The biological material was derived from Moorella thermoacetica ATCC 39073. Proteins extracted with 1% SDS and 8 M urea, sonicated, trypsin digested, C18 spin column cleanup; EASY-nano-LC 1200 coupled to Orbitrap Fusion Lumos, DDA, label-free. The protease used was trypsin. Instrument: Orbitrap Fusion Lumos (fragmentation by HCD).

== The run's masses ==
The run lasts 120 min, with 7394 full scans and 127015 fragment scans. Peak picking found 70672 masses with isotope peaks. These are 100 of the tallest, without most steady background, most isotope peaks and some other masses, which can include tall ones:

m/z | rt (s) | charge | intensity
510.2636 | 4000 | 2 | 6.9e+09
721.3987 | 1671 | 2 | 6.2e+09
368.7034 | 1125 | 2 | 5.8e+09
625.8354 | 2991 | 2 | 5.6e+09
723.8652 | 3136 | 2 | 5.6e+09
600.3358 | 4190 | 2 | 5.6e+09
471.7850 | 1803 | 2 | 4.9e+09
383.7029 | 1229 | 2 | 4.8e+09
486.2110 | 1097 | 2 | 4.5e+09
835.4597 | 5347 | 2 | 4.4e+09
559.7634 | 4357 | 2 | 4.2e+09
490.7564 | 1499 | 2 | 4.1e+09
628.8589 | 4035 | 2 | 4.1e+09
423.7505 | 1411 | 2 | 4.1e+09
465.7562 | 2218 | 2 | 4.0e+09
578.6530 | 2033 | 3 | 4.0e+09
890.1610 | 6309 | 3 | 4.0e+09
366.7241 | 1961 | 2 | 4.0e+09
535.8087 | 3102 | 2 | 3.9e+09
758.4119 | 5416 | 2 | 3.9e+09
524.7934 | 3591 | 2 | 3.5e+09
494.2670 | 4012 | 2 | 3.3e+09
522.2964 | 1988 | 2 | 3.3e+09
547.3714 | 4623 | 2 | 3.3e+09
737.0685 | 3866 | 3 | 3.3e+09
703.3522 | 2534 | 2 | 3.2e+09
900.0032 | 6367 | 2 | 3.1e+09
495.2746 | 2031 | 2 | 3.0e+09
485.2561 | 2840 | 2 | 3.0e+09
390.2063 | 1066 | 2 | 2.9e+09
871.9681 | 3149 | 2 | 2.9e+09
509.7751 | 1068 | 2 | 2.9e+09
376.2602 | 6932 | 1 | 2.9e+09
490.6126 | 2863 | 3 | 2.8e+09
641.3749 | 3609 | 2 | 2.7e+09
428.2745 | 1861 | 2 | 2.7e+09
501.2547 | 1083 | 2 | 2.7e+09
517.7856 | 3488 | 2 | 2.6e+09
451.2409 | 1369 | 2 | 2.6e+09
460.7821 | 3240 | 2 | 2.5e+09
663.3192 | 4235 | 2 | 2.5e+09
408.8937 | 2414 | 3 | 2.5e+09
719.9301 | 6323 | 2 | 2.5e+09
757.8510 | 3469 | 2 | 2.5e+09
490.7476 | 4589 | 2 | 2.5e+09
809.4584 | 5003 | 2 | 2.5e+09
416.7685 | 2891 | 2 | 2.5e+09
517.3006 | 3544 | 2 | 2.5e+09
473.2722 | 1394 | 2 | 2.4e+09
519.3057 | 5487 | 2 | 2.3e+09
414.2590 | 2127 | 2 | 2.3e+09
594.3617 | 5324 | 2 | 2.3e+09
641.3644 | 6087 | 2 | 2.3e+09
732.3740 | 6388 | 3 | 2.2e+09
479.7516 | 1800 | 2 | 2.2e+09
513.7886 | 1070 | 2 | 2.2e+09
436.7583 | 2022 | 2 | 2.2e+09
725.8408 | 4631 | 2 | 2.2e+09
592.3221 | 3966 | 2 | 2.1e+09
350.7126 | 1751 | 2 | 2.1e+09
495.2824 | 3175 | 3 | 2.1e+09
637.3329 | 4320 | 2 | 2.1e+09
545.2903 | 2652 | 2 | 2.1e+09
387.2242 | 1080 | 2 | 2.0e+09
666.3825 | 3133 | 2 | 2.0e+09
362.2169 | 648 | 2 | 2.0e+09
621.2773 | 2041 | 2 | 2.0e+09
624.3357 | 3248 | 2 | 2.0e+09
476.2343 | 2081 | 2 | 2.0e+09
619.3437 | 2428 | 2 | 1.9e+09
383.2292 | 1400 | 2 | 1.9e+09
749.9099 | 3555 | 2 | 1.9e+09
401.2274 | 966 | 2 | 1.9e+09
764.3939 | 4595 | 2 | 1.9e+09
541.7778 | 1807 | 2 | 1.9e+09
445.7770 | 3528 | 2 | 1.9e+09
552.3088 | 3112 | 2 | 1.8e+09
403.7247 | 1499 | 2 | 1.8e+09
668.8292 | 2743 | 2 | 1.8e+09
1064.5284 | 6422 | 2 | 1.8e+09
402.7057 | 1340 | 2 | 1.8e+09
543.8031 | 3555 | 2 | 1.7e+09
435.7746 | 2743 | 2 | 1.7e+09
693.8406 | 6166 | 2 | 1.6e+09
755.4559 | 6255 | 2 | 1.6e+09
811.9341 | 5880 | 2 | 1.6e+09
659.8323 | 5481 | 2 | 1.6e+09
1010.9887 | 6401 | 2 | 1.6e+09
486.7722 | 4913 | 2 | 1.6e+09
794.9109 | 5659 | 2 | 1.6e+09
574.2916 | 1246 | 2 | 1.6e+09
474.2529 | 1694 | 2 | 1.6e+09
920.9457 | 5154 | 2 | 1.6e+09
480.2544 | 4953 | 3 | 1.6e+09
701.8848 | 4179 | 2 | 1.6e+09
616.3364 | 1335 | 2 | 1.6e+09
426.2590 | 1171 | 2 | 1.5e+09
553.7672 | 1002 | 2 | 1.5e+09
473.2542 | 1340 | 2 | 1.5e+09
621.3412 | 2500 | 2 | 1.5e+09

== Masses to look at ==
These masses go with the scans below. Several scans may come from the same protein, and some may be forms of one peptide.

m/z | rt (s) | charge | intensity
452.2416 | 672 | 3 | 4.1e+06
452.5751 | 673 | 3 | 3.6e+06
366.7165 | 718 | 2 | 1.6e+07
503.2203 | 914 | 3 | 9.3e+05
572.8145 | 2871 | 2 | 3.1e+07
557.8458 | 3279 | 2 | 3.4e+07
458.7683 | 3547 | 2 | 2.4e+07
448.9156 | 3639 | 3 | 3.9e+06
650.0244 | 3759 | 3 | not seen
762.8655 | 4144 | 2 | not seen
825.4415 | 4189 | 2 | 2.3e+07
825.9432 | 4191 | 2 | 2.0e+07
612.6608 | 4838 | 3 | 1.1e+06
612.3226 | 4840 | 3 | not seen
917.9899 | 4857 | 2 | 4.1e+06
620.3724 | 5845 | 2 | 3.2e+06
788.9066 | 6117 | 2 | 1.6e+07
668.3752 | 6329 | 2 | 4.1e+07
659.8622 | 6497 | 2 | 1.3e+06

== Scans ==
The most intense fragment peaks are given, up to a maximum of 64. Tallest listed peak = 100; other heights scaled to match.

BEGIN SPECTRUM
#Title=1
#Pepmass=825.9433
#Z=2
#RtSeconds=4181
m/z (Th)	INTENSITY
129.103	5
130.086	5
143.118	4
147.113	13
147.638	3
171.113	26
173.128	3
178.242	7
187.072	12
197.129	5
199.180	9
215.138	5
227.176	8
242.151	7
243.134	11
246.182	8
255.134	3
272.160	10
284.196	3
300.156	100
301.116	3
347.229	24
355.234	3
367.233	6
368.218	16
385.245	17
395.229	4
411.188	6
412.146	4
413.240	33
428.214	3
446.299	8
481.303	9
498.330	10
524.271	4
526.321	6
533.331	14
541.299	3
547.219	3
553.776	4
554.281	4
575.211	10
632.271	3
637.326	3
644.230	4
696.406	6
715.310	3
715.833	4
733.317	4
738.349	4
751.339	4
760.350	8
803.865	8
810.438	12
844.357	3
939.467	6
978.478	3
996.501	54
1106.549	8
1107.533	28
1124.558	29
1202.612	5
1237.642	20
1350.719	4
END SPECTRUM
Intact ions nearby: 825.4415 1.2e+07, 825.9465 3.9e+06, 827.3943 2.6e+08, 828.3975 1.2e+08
Peak labels:
147.113,y1 +K
246.182,y2 +V
347.229,y3 +T
446.299,y4 +V
533.331,y5 +S
810.438,y7 +NY
996.501,y9 +GE
1124.558,y10 +Q
1237.642,y11 +L
1350.719,y12 +L
171.113,b2 +LG
300.156,b3 +E
413.240,b4 +L
526.321,b5 +L
129.103,y1-H2O
130.086,y1-NH3
1106.549,y10-H2O
1107.533,y10-NH3
553.776,y10-H2O²⁺
395.229,b4-H2O
143.118,a2
272.160,a3
385.245,a4
498.330,a5
187.072,int(GE)
199.180,int(LL-CO)
215.138,int(EL-CO)
227.176,int(LL)
242.151,int(LQ)
243.134,int(EL)
301.116,int(GEN)
355.234,int(LLQ)
428.214,int(LQGE)
554.281,y10-H2O²⁺ 13C
Leading candidate: LGELLQGENYSVTVK with an M+1 precursor 99%

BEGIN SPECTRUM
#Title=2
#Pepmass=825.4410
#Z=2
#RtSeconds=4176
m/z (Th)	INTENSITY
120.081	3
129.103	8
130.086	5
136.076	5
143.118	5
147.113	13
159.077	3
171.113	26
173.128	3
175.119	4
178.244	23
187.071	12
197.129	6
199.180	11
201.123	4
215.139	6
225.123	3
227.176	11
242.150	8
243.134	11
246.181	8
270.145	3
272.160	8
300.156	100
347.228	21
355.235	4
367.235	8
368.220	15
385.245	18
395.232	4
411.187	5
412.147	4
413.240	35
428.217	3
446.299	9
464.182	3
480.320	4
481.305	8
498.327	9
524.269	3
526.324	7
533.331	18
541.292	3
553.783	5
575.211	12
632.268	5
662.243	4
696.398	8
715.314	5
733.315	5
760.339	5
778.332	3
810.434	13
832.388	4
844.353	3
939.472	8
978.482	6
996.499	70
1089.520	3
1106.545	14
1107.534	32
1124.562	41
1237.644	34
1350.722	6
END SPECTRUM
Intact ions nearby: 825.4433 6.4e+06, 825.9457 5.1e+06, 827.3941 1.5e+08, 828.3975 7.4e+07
Peak labels:
147.113,y1 +K
246.181,y2 +V
347.228,y3 +T
446.299,y4 +V
533.331,y5 +S
696.398,y6 +Y
810.434,y7 +N
939.472,y8 +E
996.499,y9 +G
1124.562,y10 +Q
1237.644,y11 +L
1350.722,y12 +L
171.113,b2 +LG
300.156,b3 +E
413.240,b4 +L
526.324,b5 +L
129.103,y1-H2O
130.086,y1-NH3
978.482,y9-H2O
1106.545,y10-H2O
1107.534,y10-NH3
553.783,y10-H2O²⁺
395.232,b4-H2O
143.118,a2
272.160,a3
385.245,a4
498.327,a5
159.077,int(GE-CO)
173.128,int(VT-CO)
187.071,int(GE)
199.180,int(LL-CO)
201.123,int(VT)
215.139,int(EL-CO)
225.123,int(EL-H2O)
227.176,int(LL)
242.150,int(LQ)
243.134,int(EL)
355.235,int(LLQ)
428.217,int(LQGE)
136.076,imm Y
Leading candidate: LGELLQGENYSVTVK 99%

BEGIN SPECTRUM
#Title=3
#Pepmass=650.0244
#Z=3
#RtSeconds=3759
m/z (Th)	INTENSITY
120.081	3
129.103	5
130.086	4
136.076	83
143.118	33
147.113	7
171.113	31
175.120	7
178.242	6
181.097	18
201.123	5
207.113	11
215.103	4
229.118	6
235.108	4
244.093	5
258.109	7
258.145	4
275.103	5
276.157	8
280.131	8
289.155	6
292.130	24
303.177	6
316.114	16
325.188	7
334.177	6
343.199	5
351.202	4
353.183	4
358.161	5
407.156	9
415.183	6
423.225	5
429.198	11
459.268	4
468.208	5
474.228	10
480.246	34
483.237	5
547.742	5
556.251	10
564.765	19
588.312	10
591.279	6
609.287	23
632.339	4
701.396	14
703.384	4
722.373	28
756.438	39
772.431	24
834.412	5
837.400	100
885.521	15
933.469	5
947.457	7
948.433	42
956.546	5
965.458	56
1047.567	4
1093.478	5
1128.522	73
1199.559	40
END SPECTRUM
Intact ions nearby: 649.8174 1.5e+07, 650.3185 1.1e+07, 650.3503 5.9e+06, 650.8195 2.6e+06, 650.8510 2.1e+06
Peak labels: -
Leading candidate: no confident match
Several fragments fit a peptide of similar m/z: VDEALAIEAAAAR (2+), giving y1 175.120, b2 215.103, b4 415.183, y5 459.268, y6 588.312, y7 701.396, y8 772.431, y9 885.521, y10 956.546

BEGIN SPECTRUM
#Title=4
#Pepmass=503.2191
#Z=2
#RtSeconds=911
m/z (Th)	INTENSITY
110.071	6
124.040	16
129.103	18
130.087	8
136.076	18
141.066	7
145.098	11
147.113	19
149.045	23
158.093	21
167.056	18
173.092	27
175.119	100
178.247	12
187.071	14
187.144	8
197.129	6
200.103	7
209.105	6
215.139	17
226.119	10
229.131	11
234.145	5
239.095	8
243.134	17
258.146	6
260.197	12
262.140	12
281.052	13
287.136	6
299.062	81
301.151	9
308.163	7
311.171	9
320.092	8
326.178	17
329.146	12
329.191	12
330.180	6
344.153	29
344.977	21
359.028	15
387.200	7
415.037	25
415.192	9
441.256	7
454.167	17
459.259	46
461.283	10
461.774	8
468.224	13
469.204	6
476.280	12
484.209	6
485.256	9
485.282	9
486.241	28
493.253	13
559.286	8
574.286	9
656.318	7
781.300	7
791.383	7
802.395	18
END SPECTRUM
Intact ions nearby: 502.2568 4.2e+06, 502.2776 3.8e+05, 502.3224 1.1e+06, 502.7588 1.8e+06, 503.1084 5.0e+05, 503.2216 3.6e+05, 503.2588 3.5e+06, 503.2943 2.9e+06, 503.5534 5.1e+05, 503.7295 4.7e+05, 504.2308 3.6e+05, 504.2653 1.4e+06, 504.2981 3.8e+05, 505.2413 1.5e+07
Peak labels: -
Leading candidate: unassigned

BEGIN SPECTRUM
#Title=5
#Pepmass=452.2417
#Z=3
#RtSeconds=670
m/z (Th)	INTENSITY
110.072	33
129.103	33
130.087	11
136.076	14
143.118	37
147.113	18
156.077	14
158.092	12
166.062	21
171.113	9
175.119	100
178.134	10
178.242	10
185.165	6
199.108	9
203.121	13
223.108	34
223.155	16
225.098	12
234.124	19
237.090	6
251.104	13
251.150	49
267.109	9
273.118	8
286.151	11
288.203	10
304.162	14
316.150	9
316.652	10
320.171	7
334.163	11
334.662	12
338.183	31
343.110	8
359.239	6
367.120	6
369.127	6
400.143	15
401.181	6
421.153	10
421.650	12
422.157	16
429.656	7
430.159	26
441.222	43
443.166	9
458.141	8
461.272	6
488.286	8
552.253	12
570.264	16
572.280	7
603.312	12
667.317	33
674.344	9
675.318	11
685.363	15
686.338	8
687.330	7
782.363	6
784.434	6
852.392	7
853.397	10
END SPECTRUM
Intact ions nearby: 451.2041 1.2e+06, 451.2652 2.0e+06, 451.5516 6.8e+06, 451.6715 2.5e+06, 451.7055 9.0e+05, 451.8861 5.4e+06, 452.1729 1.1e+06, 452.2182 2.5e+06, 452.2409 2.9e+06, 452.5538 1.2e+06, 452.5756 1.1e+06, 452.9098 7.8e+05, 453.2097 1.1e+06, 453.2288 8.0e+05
Peak labels:
147.113,y1 +K
461.272,y4 +SNI
685.363,y6 +SH
784.434,y7 +V
171.113,b2 +AV
129.103,y1-H2O
130.087,y1-NH3
143.118,a2
110.072,imm H
Leading candidate: AVTGNQVSHSNIK 85%

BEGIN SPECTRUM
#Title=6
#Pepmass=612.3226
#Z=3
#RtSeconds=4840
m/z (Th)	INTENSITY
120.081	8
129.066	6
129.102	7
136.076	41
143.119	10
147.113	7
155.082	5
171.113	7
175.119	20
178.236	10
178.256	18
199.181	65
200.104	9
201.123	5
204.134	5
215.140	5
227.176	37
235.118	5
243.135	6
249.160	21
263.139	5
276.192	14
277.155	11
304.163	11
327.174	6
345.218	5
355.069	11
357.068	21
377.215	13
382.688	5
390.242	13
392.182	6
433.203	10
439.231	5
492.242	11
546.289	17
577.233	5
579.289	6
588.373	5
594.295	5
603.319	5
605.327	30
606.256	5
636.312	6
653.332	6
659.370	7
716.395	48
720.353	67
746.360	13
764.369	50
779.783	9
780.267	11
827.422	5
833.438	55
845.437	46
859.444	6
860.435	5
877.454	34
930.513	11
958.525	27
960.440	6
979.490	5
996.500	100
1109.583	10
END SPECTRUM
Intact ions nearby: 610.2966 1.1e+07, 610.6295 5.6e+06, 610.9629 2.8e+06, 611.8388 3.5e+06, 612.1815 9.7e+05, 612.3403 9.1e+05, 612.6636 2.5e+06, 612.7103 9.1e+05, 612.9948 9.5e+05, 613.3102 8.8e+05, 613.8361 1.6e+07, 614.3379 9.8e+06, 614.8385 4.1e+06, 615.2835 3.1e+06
Peak labels:
175.119,y1 +R
304.163,y2 +E
433.203,y3 +E
546.289,y4 +I
659.370,y5 +I
716.395,y6 +G
845.437,y7 +E
958.525,y8 +L
235.118,b2 +HP
579.289,b6
636.312,b7 +G
764.369,b8 +Q
382.688,b8²⁺
877.454,b9 +I
439.231,b9²⁺
827.422,y7-H2O
746.360,b8-H2O
859.444,b9-H2O
860.435,b9-NH3
Leading candidate: HPLSSGGQILEGIIEER 90%
Likely also present: LLYLDLDTTR (2+), giving b2 227.176, y3 377.215, b3 390.242, y4 492.242, y5 605.327, y6 720.353, y7 833.438, y8 996.500, y9 1109.583

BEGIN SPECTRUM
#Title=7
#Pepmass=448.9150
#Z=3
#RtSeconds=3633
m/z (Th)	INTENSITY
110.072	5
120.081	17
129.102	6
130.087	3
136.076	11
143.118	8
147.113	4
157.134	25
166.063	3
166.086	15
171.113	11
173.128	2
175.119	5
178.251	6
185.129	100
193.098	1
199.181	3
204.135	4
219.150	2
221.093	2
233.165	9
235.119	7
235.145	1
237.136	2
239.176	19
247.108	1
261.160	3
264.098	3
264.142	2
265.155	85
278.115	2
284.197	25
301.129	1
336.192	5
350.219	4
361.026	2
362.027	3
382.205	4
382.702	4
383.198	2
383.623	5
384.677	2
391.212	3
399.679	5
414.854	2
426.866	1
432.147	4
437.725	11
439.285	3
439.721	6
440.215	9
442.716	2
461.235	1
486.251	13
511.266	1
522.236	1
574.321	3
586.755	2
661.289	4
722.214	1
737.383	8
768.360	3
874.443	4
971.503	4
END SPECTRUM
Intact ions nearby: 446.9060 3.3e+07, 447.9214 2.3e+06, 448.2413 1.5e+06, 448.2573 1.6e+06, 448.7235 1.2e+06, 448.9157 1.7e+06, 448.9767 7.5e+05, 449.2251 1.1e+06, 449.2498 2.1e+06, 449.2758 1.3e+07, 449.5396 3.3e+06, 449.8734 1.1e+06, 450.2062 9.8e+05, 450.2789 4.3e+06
Peak labels:
147.113,y1 +K
204.135,y2 +G
461.235,y4 +QE
574.321,y5 +L
737.383,y6 +Y
874.443,y7 +H
437.725,y7²⁺
971.503,y8 +P
486.251,y8²⁺
261.160,b2 +FL
129.102,y1-H2O
130.087,y1-NH3
233.165,a2
110.072,imm H
120.081,imm F
136.076,imm Y
Leading candidate: FLIPHYLQEGK 99%

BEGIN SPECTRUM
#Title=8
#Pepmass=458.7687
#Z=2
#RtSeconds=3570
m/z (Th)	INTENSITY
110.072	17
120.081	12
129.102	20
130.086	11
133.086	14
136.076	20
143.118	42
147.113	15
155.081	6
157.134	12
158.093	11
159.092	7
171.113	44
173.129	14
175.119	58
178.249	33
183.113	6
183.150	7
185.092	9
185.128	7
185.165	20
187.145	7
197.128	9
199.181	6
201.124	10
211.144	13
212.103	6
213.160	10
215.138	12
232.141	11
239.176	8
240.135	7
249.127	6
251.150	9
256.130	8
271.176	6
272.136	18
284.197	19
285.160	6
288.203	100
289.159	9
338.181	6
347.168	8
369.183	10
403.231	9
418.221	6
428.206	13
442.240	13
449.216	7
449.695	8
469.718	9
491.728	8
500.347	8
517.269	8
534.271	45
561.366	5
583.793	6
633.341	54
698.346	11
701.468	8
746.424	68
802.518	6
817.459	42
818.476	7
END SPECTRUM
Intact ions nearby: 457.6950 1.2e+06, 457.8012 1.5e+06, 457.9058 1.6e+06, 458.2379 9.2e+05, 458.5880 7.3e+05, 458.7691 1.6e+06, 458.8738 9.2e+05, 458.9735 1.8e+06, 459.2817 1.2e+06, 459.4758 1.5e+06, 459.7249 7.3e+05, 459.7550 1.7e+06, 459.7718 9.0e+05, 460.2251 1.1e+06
Peak labels:
175.119,y1 +R
288.203,y2 +I
403.231,y3 +D
534.271,y4 +M
633.341,y5 +V
746.424,y6 +L
817.459,y7 +A
171.113,b2 +VA
284.197,b3 +L
158.093,y1-NH3
271.176,y2-NH3
143.118,a2
157.134,int(AL-CO)
185.128,int(AL)
185.165,int(LV-CO)
213.160,int(LV)
Leading candidate: VALVMDIR 99%

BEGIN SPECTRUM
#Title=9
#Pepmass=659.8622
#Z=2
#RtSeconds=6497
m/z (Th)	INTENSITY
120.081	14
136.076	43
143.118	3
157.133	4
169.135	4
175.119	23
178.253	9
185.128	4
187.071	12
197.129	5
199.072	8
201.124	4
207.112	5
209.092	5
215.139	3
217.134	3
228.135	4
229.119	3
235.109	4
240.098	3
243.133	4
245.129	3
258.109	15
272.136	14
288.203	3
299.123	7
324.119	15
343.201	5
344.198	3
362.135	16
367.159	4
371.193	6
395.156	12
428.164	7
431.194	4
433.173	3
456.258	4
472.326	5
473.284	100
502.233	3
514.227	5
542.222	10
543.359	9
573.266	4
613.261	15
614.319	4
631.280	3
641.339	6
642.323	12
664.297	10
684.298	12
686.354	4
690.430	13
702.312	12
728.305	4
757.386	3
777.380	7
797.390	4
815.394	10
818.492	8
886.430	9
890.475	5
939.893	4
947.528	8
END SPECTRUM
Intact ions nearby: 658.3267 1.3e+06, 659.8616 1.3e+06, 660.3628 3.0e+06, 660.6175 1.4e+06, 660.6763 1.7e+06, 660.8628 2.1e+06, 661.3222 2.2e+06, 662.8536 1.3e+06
Peak labels:
175.119,y1 +R
288.203,y2 +L
472.326,y4 +AL
543.359,y5 +A
690.430,y6 +F
818.492,y7 +Q
947.528,y8 +E
344.198,a3
120.081,imm F
Leading candidate: [Gln->pyro-Glu]-QFIEQFAALLR 99%

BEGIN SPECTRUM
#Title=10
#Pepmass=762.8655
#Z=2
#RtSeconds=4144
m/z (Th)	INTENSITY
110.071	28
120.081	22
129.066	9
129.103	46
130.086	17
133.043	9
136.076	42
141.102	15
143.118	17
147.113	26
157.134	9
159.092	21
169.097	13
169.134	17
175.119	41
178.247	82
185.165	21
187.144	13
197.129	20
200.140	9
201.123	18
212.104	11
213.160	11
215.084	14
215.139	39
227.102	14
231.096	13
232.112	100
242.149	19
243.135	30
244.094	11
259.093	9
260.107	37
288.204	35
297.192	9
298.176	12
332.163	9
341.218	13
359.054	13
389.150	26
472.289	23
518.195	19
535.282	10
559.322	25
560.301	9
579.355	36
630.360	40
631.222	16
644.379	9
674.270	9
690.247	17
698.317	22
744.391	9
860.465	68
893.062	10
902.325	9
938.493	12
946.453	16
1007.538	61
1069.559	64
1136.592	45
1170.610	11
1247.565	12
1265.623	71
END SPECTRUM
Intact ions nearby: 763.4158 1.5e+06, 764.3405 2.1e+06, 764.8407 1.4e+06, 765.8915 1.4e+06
Peak labels:
175.119,y1 +R
472.289,y4 +PVT
559.322,y5 +S
630.360,y6 +A
860.465,y8 +VM
1007.538,y9 +F
1265.623,y11 +EE
260.107,b2 +C[Carbamidomethyl]V
389.150,b3 +E
518.195,b4 +E
133.043,a1
232.112,a2
298.176,int(PVT)
120.081,imm F
Leading candidate: C[Carbamidomethyl]VEEFVMASPVTR 99%

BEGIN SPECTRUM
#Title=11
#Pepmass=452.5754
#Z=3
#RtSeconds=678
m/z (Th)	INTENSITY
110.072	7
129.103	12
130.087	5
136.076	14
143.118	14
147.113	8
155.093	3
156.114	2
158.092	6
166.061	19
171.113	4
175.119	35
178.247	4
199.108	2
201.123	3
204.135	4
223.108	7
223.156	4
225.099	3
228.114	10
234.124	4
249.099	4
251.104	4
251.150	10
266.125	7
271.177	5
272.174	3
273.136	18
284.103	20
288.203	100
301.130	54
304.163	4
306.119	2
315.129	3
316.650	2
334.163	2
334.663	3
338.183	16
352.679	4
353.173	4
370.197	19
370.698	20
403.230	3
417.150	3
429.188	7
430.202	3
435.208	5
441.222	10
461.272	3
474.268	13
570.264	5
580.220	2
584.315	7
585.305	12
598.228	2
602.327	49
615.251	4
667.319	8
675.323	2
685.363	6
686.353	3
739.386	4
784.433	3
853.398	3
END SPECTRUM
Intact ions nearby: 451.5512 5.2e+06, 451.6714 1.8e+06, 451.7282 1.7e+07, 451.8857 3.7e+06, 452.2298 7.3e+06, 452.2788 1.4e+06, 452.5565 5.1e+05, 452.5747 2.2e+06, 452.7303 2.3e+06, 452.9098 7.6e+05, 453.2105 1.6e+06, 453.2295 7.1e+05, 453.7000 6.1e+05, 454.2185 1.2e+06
Peak labels:
147.113,y1 +K
461.272,y4 +SNI
685.363,y6 +SH
784.433,y7 +V
171.113,b2 +AV
129.103,y1-H2O
130.087,y1-NH3
143.118,a2
110.072,imm H
Leading candidate: AVTGNQVSHSNIK with an M+1 precursor 80%

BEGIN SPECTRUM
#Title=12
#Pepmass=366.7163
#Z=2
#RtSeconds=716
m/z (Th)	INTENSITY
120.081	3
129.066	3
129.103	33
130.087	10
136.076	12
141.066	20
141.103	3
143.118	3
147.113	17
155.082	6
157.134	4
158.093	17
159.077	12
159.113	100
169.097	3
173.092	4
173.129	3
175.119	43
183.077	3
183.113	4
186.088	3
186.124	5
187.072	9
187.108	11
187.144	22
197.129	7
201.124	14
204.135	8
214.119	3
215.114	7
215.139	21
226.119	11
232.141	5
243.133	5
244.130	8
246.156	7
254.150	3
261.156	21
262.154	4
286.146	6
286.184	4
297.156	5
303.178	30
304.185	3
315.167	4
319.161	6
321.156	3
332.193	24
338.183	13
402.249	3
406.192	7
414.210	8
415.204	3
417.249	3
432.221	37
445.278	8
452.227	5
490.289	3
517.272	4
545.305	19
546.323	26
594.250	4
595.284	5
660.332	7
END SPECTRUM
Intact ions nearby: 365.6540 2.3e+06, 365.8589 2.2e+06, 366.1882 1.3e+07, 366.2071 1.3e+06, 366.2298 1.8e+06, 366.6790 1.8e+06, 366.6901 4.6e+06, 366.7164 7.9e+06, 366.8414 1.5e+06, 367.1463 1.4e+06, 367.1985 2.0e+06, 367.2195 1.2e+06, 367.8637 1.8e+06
Peak labels:
147.113,y1 +K
261.156,y2 +N
332.193,y3 +A
445.278,y4 +L
546.323,y5 +T
187.108,b2 +SV
129.103,y1-H2O
130.087,y1-NH3
244.130,y2-NH3
315.167,y3-NH3
169.097,b2-H2O
159.113,a2
Leading candidate: SVTLANK 85%
Likely also present: ADIEAGR (2+), giving y1 175.119, b2 187.072, y2 232.141, y3 303.178, y4 432.221, y5 545.305, y6 660.332

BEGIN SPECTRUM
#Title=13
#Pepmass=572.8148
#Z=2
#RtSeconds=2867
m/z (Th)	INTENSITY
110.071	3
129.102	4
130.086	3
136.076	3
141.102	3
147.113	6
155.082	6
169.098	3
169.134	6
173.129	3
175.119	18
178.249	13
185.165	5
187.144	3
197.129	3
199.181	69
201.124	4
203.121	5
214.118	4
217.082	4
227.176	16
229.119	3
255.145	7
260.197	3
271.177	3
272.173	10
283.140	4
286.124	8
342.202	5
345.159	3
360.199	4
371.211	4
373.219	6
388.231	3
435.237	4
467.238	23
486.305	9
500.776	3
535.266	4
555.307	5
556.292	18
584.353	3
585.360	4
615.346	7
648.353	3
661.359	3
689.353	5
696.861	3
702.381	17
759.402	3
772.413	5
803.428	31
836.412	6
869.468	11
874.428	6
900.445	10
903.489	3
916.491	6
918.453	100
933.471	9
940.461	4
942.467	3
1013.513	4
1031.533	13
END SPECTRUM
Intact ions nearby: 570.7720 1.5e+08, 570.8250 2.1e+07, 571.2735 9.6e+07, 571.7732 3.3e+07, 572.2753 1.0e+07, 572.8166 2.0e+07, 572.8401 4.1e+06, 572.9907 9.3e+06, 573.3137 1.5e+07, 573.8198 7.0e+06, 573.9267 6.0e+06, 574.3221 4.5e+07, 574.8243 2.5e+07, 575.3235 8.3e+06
Peak labels:
175.119,y1 +R
272.173,y2 +P
373.219,y3 +T
486.305,y4 +L
615.346,y5 +E
702.381,y6 +S
803.428,y7 +T
918.453,y8 +D
1031.533,y9 +I
227.176,b2 +II
342.202,b3 +D
772.413,b7
255.145,y2-NH3
900.445,y8-H2O
1013.513,y9-H2O
199.181,a2
201.124,int(ID-CO)
217.082,int(DT)
229.119,int(ID)
Leading candidate: IIDTSELTPR 99%
Likely also present: MVNLTIDGQR (2+), giving b3 345.159, y3 360.199, y6 689.353, y8 916.491

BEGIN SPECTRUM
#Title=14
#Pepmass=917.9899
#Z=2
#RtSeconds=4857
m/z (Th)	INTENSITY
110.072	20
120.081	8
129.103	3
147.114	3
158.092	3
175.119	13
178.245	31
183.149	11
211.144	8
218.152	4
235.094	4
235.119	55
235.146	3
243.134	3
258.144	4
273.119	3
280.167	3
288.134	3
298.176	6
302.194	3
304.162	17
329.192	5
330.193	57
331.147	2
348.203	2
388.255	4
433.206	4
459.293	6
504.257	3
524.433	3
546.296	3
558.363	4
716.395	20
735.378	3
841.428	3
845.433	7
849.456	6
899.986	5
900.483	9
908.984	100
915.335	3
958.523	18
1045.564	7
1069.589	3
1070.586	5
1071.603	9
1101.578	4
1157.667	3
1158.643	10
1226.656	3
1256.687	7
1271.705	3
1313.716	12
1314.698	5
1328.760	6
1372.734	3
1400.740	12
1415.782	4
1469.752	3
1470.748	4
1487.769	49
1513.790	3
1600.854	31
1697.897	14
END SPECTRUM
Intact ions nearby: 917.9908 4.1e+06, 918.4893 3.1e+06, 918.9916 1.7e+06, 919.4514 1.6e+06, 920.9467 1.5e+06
The same neutral mass as scan 6, in a different charge state and at about the same time. Shared peaks include scan 6's b2, y1, y2, y3, y4, y6, y7 and y8.
Peak labels:
175.119,y1 +R
304.162,y2 +E
433.206,y3 +E
546.296,y4 +I
716.395,y6 +GI
845.433,y7 +E
958.523,y8 +L
1071.603,y9 +I
1256.687,y11 +GQ
1313.716,y12 +G
1400.740,y13 +S
1487.769,y14 +S
1600.854,y15 +L
1697.897,y16 +P
849.456,y16²⁺
235.119,b2 +HP
348.203,b3 +L
158.092,y1-NH3
1469.752,y14-H2O
1470.748,y14-NH3
735.378,y14-H2O²⁺
330.193,b3-H2O
504.257,b5-H2O
1101.578,b11-H2O
1513.790,b15-H2O
908.984,parent-H2O²⁺
183.149,int(PL-CO)
211.144,int(PL)
243.134,int(LE)
280.167,int(PLS-H2O)
298.176,int(PLS)
110.072,imm H
Leading candidate: HPLSSGGQILEGIIEER 99%

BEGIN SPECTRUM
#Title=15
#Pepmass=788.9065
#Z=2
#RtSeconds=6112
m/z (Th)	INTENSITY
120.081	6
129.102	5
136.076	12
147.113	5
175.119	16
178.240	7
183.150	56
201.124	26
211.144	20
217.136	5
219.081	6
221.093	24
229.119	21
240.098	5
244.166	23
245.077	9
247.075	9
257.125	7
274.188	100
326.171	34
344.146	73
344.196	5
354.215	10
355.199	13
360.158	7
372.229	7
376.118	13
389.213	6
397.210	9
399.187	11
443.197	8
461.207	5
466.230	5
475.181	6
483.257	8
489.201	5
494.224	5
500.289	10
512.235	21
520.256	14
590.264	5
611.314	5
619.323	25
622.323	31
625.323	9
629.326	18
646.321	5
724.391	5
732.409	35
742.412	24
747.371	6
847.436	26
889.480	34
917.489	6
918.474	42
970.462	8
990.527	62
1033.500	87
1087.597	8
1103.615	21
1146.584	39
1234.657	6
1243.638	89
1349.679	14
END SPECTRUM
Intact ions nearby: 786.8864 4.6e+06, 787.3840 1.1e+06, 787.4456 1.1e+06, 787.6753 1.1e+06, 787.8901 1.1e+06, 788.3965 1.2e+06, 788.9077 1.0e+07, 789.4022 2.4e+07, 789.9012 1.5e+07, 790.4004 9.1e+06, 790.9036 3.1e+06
Peak labels:
175.119,y1 +R
274.188,y2 +V
389.213,y3 +D
520.256,y4 +M
619.323,y5 +V
732.409,y6 +L
847.436,y7 +D
918.474,y8 +A
1033.500,y9 +D
1146.584,y10 +L
1243.638,y11 +P
622.323,y11²⁺
221.093,b2 +YG
183.150,int(IP-CO)
211.144,int(IP)
219.081,int(MD-CO)
247.075,int(MD)
326.171,int(PLD)
397.210,int(PLDA)
512.235,int(PLDAD)
625.323,int(PLDADL)
136.076,imm Y
Leading candidate: YGIPLDADLVMDVR 99%
Likely also present: VEDMLTFLEQQPK (2+), giving y1 147.113, b2 229.119, y2 244.166, b3 344.146, y5 629.326, y6 742.412, y7 889.480, y8 990.527, y9 1103.615, y10 1234.657, y11 1349.679

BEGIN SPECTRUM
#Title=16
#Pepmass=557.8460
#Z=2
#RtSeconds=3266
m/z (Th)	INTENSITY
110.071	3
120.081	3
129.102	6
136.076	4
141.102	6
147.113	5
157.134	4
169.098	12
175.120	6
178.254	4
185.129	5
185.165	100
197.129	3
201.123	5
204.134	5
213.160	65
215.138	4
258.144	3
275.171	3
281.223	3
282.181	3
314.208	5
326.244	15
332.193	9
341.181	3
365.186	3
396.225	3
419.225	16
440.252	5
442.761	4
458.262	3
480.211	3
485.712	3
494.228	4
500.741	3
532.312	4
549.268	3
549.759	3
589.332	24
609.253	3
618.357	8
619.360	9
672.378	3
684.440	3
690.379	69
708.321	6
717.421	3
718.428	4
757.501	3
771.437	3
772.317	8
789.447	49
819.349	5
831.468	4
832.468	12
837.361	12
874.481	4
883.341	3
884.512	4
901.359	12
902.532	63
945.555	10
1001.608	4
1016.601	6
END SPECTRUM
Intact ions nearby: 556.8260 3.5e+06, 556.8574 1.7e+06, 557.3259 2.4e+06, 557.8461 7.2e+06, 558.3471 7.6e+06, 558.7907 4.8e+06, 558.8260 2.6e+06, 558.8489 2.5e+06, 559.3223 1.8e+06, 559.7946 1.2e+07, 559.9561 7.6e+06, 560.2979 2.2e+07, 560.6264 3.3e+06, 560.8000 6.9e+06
Peak labels:
147.113,y1 +K
204.134,y2 +G
275.171,y3 +A
332.193,y4 +G
419.225,y5 +S
532.312,y6 +L
589.332,y7 +G
690.379,y8 +T
789.447,y9 +V
902.532,y10 +I
1001.608,y11 +V
213.160,b2 +LV
326.244,b3 +I
129.102,y1-H2O
258.144,y3-NH3
771.437,y9-H2O
442.761,y10-H2O²⁺
185.165,a2
201.123,int(VT)
314.208,int(IVT)
Leading candidate: LVIVTGLSGAGK 99%

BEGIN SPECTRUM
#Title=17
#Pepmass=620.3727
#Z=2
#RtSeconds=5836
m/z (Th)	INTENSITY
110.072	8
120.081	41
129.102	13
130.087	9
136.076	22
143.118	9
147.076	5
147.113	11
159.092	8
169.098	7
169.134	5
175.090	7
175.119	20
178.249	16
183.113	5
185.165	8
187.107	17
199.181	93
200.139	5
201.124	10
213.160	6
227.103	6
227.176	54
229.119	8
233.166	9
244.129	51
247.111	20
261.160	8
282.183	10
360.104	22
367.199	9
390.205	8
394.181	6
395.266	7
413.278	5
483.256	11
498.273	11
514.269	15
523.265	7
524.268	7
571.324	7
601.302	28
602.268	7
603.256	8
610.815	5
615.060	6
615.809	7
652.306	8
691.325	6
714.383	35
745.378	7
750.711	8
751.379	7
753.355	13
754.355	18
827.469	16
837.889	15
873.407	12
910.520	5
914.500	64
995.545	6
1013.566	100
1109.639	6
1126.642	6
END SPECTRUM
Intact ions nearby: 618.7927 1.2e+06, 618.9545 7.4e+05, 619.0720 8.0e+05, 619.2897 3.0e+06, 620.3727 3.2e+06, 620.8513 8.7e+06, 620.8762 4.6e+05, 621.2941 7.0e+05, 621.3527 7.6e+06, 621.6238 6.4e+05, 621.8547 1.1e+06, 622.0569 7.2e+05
Peak labels:
147.113,y1 +K
367.199,y3 +GY
514.269,y4 +F
601.302,y5 +S
714.383,y6 +I
827.469,y7 +I
914.500,y8 +S
1013.566,y9 +V
1126.642,y10 +I
227.176,b2 +LI
413.278,b4 +VS
129.102,y1-H2O
130.087,y1-NH3
995.545,y9-H2O
1109.639,y10-NH3
395.266,b4-H2O
199.181,a2
169.098,int(VS-H2O)
183.113,int(SI-H2O)
185.165,int(IV-CO)
187.107,int(VS)
201.124,int(SI)
213.160,int(IV)
120.081,imm F
136.076,imm Y
Leading candidate: LIVSIISFGYK 99%

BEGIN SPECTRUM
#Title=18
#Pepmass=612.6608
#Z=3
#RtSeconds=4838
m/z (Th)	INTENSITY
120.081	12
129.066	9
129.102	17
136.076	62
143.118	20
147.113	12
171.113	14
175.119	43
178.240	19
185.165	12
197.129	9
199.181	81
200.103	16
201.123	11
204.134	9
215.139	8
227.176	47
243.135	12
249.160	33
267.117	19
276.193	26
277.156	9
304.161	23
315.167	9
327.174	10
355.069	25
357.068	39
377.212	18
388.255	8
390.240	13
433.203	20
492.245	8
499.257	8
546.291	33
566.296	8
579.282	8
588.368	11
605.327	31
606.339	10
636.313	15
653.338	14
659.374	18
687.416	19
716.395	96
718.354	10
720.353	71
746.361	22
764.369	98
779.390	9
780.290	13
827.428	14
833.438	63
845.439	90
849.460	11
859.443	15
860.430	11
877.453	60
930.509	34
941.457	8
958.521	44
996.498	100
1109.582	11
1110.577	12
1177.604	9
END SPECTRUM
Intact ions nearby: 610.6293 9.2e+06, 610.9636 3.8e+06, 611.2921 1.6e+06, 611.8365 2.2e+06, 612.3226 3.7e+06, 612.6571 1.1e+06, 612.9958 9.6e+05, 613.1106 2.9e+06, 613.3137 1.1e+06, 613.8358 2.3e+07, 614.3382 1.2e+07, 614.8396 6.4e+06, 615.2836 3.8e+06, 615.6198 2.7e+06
Peak labels:
175.119,y1 +R
304.161,y2 +E
433.203,y3 +E
546.291,y4 +I
659.374,y5 +I
716.395,y6 +G
845.439,y7 +E
958.521,y8 +L
849.460,y16²⁺
579.282,b6
636.313,b7 +G
764.369,b8 +Q
877.453,b9 +I
827.428,y7-H2O
746.361,b8-H2O
859.443,b9-H2O
860.430,b9-NH3
Leading candidate: HPLSSGGQILEGIIEER with an M+1 precursor 99%

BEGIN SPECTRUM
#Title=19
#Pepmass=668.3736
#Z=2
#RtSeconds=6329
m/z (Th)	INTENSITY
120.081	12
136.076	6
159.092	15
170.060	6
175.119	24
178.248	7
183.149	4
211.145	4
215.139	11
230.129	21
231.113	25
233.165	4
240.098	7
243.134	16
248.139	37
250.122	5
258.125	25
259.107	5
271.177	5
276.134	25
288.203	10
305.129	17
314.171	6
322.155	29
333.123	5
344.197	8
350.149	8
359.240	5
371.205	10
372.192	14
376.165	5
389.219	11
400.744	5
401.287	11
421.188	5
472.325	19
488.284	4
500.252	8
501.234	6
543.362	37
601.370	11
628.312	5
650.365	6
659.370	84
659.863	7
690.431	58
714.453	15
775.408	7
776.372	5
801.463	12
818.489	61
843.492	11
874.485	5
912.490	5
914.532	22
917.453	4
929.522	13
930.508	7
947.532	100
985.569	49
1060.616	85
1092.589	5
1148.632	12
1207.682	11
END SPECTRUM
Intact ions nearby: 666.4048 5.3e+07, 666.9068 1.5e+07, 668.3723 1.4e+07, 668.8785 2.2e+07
Compared with scan 9, the neutral mass is about 17.02 Da heavier. Shared peaks include scan 9's y1, y2, y4, y5, y6, y7 and y8.
Peak labels:
175.119,y1 +R
288.203,y2 +L
401.287,y3 +L
472.325,y4 +A
543.362,y5 +A
690.431,y6 +F
818.489,y7 +Q
947.532,y8 +E
1060.616,y9 +I
1207.682,y10 +F
276.134,b2 +QF
389.219,b3 +I
271.177,y2-NH3
801.463,y7-NH3
929.522,y8-H2O
930.508,y8-NH3
258.125,b2-H2O
259.107,b2-NH3
371.205,b3-H2O
372.192,b3-NH3
500.252,b4-H2O
501.234,b4-NH3
628.312,b5-H2O
917.453,b8-H2O
248.139,a2
659.370,parent-H2O²⁺
659.863,parent-NH3²⁺
215.139,int(IE-CO)
243.134,int(IE)
120.081,imm F
Leading candidate: QFIEQFAALLR 99%

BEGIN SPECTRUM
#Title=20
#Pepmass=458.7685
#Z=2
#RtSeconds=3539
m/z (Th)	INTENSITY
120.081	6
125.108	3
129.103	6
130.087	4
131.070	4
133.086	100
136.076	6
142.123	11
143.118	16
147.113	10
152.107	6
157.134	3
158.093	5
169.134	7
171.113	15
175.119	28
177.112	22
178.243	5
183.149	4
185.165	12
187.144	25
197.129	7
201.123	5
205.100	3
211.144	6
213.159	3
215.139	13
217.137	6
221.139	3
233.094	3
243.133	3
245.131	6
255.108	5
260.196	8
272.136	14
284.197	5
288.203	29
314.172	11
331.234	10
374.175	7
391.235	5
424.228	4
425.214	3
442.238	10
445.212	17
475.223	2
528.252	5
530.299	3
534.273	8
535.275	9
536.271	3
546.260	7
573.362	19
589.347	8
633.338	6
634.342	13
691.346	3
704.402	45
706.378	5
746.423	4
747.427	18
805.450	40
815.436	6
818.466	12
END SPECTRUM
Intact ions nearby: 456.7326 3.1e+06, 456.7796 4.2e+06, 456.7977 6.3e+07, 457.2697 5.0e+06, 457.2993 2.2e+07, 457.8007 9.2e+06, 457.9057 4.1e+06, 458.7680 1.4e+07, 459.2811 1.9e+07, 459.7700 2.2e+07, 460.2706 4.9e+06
The same precursor as scan 8. Shared peaks include scan 8's b2, b3, y1, y2, y4, y5 and y6.
Peak labels:
175.119,y1 +R
288.203,y2 +I
534.273,y4 +MD
633.338,y5 +V
746.423,y6 +L
171.113,b2 +VA
284.197,b3 +L
158.093,y1-NH3
143.118,a2
Leading candidate: VALVMDIR 99%

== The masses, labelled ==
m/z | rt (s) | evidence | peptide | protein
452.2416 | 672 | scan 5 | AVTGNQVSHSNIK | rpmB
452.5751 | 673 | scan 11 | AVTGNQVSHSNIK with an M+1 precursor (uncertain) | rpmB, if the peptide is right
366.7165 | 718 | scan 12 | SVTLANK | Moth_0258
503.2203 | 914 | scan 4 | no label | -
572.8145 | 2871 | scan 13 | IIDTSELTPR | Moth_0258
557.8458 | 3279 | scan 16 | LVIVTGLSGAGK | Moth_0258
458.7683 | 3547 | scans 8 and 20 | VALVMDIR | Moth_0258
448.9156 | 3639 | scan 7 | FLIPHYLQEGK | Moth_0258
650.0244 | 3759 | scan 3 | no label | -
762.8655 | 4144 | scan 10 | C[Carbamidomethyl]VEEFVMASPVTR | Moth_0258
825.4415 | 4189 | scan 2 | LGELLQGENYSVTVK | Moth_0258
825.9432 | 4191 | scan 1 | LGELLQGENYSVTVK with an M+1 precursor | Moth_0258
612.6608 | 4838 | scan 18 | HPLSSGGQILEGIIEER with an M+1 precursor | Moth_0258
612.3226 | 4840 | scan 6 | HPLSSGGQILEGIIEER | Moth_0258
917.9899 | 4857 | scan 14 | HPLSSGGQILEGIIEER | Moth_0258
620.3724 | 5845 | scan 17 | LIVSIISFGYK | Moth_0258
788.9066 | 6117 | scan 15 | YGIPLDADLVMDVR | Moth_0258
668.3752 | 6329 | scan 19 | QFIEQFAALLR | Moth_0258
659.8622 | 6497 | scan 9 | [Gln->pyro-Glu]-QFIEQFAALLR | Moth_0258

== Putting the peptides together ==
- Scans 1, 2, 6, 7, 8, 9, 10, 12, 13, 14, 15, 16, 17, 18, 19 and 20: 11 peptides of Nucleotide-binding protein Moth_0258 (Moth_0258, Q2RLU6). These scans cover residues 9-20, 63-70, 115-131, 144-153, 170-194, 214-248 and 264-285 of its 299 residues.